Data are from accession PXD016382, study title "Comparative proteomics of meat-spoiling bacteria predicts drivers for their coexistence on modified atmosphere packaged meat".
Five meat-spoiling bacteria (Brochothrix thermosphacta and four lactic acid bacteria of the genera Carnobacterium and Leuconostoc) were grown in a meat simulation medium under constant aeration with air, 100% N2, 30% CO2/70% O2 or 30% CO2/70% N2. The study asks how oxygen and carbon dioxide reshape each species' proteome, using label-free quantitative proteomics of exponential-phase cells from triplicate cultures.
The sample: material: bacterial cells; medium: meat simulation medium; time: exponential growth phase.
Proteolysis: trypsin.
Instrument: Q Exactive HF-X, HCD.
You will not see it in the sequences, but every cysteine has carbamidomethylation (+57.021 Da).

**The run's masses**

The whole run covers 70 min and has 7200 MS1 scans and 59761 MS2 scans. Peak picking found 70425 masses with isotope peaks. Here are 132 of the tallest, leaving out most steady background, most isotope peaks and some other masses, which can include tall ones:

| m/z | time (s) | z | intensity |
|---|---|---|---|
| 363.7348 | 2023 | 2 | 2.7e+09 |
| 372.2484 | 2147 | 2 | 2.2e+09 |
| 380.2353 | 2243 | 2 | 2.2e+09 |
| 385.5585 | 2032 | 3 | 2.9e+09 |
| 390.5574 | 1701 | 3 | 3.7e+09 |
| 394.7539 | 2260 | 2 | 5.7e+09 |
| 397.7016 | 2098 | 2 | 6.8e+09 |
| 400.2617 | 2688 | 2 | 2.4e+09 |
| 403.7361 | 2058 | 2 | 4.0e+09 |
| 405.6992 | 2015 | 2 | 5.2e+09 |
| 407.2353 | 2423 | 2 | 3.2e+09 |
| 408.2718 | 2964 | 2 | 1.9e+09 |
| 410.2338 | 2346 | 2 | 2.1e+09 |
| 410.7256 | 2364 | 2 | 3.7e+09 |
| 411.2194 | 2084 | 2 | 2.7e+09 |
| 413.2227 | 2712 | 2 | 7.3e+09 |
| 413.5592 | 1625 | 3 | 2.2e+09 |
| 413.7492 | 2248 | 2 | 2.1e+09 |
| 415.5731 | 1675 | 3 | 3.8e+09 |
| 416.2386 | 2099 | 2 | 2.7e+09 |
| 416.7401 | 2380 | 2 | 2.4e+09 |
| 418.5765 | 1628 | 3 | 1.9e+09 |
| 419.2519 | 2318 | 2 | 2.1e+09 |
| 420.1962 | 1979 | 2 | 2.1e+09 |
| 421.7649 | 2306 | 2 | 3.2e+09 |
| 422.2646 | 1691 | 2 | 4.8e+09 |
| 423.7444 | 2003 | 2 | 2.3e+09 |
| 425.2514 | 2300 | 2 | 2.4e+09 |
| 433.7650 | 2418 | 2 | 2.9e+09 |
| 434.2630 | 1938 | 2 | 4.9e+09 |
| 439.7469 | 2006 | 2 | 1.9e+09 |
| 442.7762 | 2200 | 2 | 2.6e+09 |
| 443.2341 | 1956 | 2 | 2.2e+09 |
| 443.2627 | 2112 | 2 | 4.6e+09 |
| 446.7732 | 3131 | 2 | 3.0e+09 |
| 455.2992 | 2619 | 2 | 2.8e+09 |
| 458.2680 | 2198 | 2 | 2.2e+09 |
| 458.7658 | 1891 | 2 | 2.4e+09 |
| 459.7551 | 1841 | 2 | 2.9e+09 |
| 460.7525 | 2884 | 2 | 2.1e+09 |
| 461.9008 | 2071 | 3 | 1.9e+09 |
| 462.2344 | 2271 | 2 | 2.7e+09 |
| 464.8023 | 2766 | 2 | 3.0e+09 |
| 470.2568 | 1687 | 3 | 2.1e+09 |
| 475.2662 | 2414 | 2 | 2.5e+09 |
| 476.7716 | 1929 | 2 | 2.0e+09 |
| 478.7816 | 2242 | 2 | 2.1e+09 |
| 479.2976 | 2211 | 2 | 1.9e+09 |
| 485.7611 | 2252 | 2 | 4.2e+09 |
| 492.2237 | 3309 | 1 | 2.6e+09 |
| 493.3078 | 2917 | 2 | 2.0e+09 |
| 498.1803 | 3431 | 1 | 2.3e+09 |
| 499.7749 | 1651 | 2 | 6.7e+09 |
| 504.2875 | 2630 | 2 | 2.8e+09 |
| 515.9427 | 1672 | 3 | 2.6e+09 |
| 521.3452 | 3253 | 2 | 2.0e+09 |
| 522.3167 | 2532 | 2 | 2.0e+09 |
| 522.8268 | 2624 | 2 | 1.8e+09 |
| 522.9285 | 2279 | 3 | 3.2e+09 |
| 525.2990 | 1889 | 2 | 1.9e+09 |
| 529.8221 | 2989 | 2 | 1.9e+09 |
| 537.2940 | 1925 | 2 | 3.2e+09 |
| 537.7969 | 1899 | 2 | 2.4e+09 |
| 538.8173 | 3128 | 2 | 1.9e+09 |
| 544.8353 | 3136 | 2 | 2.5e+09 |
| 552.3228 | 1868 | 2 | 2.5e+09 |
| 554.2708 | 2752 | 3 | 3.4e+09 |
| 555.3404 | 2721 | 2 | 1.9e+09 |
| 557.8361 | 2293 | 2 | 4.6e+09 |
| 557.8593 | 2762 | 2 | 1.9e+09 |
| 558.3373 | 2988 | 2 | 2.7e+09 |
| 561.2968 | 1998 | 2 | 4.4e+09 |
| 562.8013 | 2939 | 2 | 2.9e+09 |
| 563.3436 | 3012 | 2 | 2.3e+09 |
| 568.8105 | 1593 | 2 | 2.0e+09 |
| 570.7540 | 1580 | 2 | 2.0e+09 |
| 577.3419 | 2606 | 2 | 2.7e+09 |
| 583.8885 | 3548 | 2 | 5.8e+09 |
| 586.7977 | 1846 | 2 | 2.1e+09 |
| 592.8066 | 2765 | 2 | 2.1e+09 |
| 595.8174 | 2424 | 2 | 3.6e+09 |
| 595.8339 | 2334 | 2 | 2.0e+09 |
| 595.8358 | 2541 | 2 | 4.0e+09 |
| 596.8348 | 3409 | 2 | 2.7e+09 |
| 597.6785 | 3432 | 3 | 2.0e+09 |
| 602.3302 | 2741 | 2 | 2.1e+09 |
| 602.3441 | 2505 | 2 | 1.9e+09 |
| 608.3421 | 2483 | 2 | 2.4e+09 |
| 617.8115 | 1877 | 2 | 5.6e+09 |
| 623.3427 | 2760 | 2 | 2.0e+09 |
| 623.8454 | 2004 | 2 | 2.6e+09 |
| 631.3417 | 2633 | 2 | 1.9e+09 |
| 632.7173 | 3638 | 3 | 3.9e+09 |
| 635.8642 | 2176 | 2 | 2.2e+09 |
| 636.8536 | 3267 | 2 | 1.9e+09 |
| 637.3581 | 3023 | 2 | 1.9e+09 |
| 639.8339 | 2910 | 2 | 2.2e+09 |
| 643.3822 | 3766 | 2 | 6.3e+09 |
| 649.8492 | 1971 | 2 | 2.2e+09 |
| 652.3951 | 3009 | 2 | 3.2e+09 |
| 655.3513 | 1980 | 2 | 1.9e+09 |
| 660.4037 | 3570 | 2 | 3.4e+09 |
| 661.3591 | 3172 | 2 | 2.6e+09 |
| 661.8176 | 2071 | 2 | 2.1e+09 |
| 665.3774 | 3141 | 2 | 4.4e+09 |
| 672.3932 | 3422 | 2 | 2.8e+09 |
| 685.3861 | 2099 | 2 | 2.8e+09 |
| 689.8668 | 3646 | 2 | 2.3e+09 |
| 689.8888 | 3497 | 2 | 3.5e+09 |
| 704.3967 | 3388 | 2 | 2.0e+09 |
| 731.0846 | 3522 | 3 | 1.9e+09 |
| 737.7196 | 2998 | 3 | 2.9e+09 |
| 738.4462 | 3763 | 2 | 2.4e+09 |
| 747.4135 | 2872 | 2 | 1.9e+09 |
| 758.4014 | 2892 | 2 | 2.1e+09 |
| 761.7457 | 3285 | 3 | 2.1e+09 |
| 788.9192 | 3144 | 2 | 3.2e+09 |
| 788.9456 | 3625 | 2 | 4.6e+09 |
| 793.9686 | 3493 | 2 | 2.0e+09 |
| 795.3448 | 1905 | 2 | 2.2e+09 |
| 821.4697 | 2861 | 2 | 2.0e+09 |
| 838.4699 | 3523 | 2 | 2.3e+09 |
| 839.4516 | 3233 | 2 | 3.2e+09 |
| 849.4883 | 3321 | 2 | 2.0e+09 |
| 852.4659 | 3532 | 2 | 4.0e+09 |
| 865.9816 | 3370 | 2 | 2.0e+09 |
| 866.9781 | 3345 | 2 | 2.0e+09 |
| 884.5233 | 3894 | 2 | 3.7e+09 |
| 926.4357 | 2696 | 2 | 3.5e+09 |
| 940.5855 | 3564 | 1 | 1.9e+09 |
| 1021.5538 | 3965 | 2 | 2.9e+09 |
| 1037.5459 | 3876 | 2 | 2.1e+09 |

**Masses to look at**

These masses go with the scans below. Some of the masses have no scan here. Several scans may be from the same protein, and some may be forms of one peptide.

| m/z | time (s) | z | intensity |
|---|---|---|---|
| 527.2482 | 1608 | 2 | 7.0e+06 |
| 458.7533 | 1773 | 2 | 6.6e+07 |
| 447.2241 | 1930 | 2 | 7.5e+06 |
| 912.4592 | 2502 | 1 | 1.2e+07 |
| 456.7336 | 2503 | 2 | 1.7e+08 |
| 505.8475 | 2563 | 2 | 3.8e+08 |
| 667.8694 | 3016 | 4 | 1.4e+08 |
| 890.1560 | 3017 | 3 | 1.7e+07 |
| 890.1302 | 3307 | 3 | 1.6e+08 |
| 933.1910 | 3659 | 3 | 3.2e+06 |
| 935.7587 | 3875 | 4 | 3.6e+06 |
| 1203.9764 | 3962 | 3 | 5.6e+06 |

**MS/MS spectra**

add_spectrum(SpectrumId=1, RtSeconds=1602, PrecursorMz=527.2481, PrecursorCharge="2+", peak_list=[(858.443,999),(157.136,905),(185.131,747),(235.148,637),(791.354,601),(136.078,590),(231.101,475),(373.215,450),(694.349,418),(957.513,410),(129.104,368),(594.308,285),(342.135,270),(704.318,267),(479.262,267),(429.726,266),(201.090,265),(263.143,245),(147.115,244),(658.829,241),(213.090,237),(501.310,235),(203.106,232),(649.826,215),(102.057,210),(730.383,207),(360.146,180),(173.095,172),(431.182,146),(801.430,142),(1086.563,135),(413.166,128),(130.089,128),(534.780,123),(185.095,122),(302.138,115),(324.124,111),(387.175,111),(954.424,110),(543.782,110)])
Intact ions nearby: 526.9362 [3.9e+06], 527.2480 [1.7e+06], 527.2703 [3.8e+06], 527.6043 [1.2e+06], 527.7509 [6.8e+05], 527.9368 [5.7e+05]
Annotated peaks:
235.15,a2
791.35,y7
136.08,Imm-Y
704.32,y6
263.14,b2
147.12,y1
130.09,y1-17
387.18,y7-18(2+)
Assignment: VYSPTDEDK - strong, 90%

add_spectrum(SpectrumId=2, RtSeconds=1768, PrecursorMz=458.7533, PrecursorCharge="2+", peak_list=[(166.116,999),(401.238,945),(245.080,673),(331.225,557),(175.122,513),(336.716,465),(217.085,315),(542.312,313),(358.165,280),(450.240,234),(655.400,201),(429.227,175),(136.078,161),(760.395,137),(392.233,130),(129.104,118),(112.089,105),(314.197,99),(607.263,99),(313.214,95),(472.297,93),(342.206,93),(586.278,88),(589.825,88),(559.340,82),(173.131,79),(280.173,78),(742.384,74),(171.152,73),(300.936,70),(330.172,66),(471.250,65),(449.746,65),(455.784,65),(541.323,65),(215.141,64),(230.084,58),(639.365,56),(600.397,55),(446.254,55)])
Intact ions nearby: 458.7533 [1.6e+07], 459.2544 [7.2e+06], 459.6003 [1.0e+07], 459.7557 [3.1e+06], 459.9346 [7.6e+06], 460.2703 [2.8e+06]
Annotated peaks:
401.24,y6(2+)
245.08,b2
331.23,y2
175.12,y1
336.72,y5(2+)
217.09,a2
542.31,y4-17
358.17,b3
450.24,precursor-17(2+)
655.40,y5-17
429.23,y3-17
392.23,y6-18(2+)
112.09,Imm-R-17
314.20,y2-17
313.21,y2-18
342.21,int. ILD
586.28,b5
559.34,y4
280.17,y4(2+)
742.38,b6
330.17,a3
471.25,b4
449.75,precursor-18(2+)
541.32,y4-18
446.25,y3
Assignment: DEILDRR - very strong, 99%

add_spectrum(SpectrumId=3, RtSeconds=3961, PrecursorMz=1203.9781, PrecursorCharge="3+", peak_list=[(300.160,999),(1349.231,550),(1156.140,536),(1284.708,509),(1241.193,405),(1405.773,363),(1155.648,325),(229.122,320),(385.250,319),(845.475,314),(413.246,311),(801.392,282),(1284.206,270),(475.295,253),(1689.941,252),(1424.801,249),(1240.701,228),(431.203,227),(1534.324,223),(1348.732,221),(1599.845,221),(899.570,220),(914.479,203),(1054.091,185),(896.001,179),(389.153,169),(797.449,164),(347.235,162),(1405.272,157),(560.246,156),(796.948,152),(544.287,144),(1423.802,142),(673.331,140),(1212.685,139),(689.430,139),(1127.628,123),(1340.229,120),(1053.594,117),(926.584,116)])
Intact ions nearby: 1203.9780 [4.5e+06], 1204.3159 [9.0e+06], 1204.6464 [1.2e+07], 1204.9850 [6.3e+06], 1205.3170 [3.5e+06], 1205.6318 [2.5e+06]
Annotated peaks:
300.16,b3
1349.23,y26(2+) isotope
1284.71,y25(2+) isotope
1241.19,y24(2+) isotope
1405.77,y27(2+) isotope
1155.65,y22(2+)
229.12,b2
385.25,a4
845.48,y16(2+)
413.25,b4
801.39,b7
1284.21,y25(2+)
475.30,y4
1689.94,y16
1240.70,y24(2+)
431.20,int. DAIM
1348.73,y26(2+)
899.57,y8
914.48,b8
1054.09,y20(2+) isotope
896.00,y17(2+)
389.15,int. MEQ
797.45,y15(2+) isotope
347.24,y3
1405.27,y27(2+)
796.95,y15(2+)
544.29,b5
673.33,b6
689.43,y6
1340.23,y26-17(2+)
1053.59,y20(2+)
Assignment: LDAIMEQLESGLGFTTLTPHGGALEEPITIQSIK - strong, 90%

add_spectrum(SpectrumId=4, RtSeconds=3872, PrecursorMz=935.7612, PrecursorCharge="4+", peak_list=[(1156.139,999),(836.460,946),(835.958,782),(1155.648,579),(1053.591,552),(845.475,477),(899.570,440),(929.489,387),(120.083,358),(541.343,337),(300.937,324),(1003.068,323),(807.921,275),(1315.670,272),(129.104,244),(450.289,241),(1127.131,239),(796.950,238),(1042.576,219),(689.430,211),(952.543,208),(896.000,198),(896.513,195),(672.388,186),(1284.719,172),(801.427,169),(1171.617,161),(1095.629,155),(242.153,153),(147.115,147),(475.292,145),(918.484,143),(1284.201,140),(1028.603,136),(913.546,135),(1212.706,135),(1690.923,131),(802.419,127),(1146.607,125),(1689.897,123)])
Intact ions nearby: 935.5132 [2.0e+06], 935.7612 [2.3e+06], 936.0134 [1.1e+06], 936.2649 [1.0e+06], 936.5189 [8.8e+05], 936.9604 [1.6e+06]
Annotated peaks:
1155.65,y22(2+)
1053.59,y20(2+)
845.48,y16(2+)
899.57,y8
929.49,b8
120.08,Imm-F
541.34,b5
1003.07,y19(2+)
807.92,b15-18(2+)
1315.67,b12
129.10,y1-18
450.29,y8(2+)
1127.13,y21(2+)
796.95,y15(2+)
1042.58,b9
689.43,y6
952.54,y18(2+)
896.00,y17(2+)
672.39,b6
801.43,b7
1171.62,b10
242.15,int. QL
147.12,y1
475.29,y4
1284.20,y25(2+)
Assignment: KLDAIMEQLESGLGFTTLTPHGGALEEPITIQSIK at M+2 - very strong, 99%

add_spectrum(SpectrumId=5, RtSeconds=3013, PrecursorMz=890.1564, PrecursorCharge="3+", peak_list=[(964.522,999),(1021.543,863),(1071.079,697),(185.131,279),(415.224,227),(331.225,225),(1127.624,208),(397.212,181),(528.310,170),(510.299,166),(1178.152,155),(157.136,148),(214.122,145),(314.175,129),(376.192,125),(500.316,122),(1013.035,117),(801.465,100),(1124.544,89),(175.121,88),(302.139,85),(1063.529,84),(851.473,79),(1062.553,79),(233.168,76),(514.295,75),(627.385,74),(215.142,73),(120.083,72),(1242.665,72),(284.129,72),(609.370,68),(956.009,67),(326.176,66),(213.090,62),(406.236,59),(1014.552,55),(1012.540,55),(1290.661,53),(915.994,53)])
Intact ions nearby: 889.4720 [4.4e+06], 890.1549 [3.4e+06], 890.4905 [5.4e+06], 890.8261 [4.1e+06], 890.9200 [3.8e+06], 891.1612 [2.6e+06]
Annotated peaks:
964.52,y17(2+)
1021.54,y18(2+)
1071.08,y19(2+)
185.13,b2
415.22,b4
331.23,y2
1127.62,y20(2+)
397.21,b4-18
528.31,b5
510.30,b5-18
1178.15,y21(2+)
157.14,a2
214.12,int. VN
314.18,b3
500.32,a5
1013.04,y18-17(2+)
801.47,y6
175.12,y1
302.14,int. AET
851.47,y15(2+)
627.39,b6
215.14,int. TL
1242.67,y22(2+)
284.13,int. AET-18
609.37,b6-18
956.01,y17-17(2+)
1012.54,y18-18(2+)
915.99,y16(2+)
Assignment: LAETLVNPETGEIVASKDEILDRR - strong, 90%

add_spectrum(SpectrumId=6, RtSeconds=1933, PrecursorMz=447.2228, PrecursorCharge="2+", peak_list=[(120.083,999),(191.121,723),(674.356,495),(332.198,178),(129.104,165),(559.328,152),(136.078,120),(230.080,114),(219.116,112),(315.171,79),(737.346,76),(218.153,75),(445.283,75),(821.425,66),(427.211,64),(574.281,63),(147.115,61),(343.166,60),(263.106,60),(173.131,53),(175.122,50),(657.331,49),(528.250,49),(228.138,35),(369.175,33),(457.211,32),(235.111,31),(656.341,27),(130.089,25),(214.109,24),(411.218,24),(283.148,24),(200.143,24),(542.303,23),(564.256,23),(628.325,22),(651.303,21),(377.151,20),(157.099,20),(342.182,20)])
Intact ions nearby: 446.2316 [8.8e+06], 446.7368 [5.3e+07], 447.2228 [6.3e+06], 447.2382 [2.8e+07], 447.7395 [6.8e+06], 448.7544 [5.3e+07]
Annotated peaks:
120.08,Imm-F
129.10,a2
136.08,Imm-Y
737.35,y5
427.21,y3
574.28,y4
175.12,y1
369.18,y5(2+)
157.10,b2
Assignment: GVYFHDR - weak, 55%; or something else - weak, 45%

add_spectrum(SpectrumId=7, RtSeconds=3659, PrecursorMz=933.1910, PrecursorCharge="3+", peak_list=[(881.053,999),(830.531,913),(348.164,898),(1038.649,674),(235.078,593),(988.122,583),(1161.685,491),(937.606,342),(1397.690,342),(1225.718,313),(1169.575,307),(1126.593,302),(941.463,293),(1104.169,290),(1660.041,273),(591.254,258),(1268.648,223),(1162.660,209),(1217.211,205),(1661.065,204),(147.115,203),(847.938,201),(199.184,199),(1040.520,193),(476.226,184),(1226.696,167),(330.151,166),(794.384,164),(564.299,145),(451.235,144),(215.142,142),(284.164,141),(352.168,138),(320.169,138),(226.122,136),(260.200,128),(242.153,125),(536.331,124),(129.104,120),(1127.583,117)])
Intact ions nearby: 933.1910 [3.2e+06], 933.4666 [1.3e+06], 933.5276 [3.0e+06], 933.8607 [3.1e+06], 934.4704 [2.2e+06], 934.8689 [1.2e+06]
Annotated peaks:
881.05,y16(2+)
830.53,y15(2+)
348.16,b3
1038.65,y19(2+)
235.08,b2
988.12,y18(2+)
1161.69,y21(2+)
937.61,y17(2+)
1225.72,y22(2+)
1104.17,y20(2+)
1660.04,y15
591.25,b5
1217.21,y22-17(2+)
147.12,y1
476.23,b4
330.15,b3-18
215.14,int. TI
284.16,b3-64
320.17,a3
226.12,int. PQ
260.20,y2
242.15,int. IQ
129.10,y1-18
Assignment: M(+15.99)SIQDMTTITPQQLINIRPVVAAIK - strong, 90%
Another precursor seems to contribute: GNPTVEVEVFTEAGGFGR/2 at m/z 933.47, with y6 564.30, y9 941.46, y11 1169.58, y12 1268.65, y13 1397.69

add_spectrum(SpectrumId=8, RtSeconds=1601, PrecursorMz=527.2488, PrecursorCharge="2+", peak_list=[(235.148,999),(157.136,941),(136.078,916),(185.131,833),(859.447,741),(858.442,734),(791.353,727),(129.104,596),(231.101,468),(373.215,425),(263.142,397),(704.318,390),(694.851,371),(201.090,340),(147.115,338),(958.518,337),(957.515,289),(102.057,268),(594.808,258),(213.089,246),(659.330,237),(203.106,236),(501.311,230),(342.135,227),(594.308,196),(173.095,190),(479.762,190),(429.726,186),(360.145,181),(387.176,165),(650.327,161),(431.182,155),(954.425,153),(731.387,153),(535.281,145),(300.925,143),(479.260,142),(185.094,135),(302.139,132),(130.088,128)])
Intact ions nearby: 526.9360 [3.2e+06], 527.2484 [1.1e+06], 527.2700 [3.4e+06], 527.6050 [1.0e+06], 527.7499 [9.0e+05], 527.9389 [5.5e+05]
The same precursor as scan 1 and at about the same time. Recurring here: that scan's b2, y1, y6 and y7.
Annotated peaks:
235.15,a2
136.08,Imm-Y
791.35,y7
263.14,b2
704.32,y6
147.12,y1
387.18,y7-18(2+)
130.09,y1-17
Assignment: VYSPTDEDK - strong, 90%

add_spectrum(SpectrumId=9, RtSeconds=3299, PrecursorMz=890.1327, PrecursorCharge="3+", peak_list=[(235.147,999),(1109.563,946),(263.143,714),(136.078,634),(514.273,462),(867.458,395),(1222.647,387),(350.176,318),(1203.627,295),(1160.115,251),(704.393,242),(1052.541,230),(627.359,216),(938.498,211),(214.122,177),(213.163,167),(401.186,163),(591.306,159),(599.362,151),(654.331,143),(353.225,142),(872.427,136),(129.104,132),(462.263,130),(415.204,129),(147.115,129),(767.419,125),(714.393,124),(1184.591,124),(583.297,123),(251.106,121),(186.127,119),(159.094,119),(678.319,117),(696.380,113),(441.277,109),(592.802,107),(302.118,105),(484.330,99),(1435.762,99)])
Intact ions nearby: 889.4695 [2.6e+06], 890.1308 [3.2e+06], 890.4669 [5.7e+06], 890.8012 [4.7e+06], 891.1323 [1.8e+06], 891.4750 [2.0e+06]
Annotated peaks:
235.15,a2
1109.56,y10
263.14,b2
136.08,Imm-Y
867.46,y7
1222.65,y11
350.18,b3
1203.63,y22(2+)
1160.12,y21(2+)
704.39,y6
1052.54,y9
938.50,y8
214.12,int. VN
213.16,int. VI
591.31,y5
129.10,y1-18
462.26,y4
147.12,y1
251.11,int. YS
186.13,int. VN-28
1435.76,y13
Assignment: VYSPTDEDKVVNVIGNAYLEDTVK - very strong, 99%

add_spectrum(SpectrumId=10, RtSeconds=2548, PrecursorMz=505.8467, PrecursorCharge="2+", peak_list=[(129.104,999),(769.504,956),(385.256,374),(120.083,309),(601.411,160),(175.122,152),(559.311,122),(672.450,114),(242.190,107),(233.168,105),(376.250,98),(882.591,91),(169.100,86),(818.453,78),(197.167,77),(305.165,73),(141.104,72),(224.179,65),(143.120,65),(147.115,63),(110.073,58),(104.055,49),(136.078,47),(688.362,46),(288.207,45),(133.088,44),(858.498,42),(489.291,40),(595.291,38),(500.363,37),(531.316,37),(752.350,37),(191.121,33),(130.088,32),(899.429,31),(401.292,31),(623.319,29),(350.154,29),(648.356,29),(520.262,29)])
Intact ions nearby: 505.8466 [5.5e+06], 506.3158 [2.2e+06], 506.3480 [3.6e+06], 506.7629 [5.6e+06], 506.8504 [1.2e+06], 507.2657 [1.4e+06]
Annotated peaks:
769.50,y7
385.26,y7(2+)
601.41,y5
175.12,y1
672.45,y6
242.19,b2
376.25,y7-18(2+)
882.59,y8
169.10,int. PA
141.10,int. PA-28
224.18,b2-18
288.21,y2
500.36,y4
401.29,y3
Assignment: KLPATVLLR - very strong, 99%

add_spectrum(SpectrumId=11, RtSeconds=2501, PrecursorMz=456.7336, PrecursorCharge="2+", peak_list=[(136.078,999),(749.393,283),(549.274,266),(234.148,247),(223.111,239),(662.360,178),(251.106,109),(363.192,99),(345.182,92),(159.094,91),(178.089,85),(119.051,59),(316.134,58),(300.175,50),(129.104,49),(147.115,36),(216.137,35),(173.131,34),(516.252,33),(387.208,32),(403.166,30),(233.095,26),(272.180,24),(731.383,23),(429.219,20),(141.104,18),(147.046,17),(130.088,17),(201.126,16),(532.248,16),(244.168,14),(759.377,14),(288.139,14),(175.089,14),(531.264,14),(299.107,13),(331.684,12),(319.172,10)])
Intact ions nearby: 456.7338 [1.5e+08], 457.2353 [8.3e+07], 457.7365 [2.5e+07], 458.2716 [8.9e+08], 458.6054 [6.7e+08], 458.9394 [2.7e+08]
Annotated peaks:
136.08,Imm-Y
749.39,y6
549.27,y4
234.15,y2
223.11,a2
662.36,y5
251.11,b2
363.19,y3
345.18,y3-18
159.09,Imm-W
316.13,int. WE
300.18,int. IW
129.10,y1-18
147.12,y1
216.14,y2-18
173.13,int. SI-28
516.25,int. SIWE
387.21,int. SIW
403.17,int. WES
233.10,b2-18
272.18,int. IW-28
731.38,y6-18
429.22,int. IWE
130.09,y1-17
201.13,int. SI
532.25,y4-17
288.14,int. WE-28
531.26,y4-18
331.68,y5(2+)
Assignment: YSIWESK - very strong, 99%

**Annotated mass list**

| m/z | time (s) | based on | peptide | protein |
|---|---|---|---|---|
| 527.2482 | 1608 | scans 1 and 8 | VYSPTDEDK | rpoB |
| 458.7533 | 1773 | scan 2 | DEILDRR | rpoB |
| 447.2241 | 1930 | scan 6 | GVYFHDR (uncertain) | rpoB, if the peptide is right |
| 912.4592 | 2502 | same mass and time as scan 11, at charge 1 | YSIWESK | rpoB |
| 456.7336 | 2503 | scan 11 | YSIWESK | rpoB |
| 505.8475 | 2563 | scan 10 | KLPATVLLR | rpoB |
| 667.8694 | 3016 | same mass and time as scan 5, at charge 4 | LAETLVNPETGEIVASKDEILDRR | rpoB |
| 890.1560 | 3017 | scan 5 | LAETLVNPETGEIVASKDEILDRR | rpoB |
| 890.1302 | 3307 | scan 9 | VYSPTDEDKVVNVIGNAYLEDTVK | rpoB |
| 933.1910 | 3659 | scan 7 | M(+15.99)SIQDMTTITPQQLINIRPVVAAIK | rpoB |
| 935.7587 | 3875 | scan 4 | KLDAIMEQLESGLGFTTLTPHGGALEEPITIQSIK at M+2 | rpoB |
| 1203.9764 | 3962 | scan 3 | LDAIMEQLESGLGFTTLTPHGGALEEPITIQSIK | rpoB |

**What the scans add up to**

- Scans 1, 2, 3, 4, 5, 7, 8, 9, 10 and 11: 9 peptides of DNA-directed RNA polymerase subunit beta (rpoB, A0A1D2JV75). These scans cover residues 76-82, 189-197, 290-372 and 433-457 of its 1186 residues. Scan 6 may belong here too.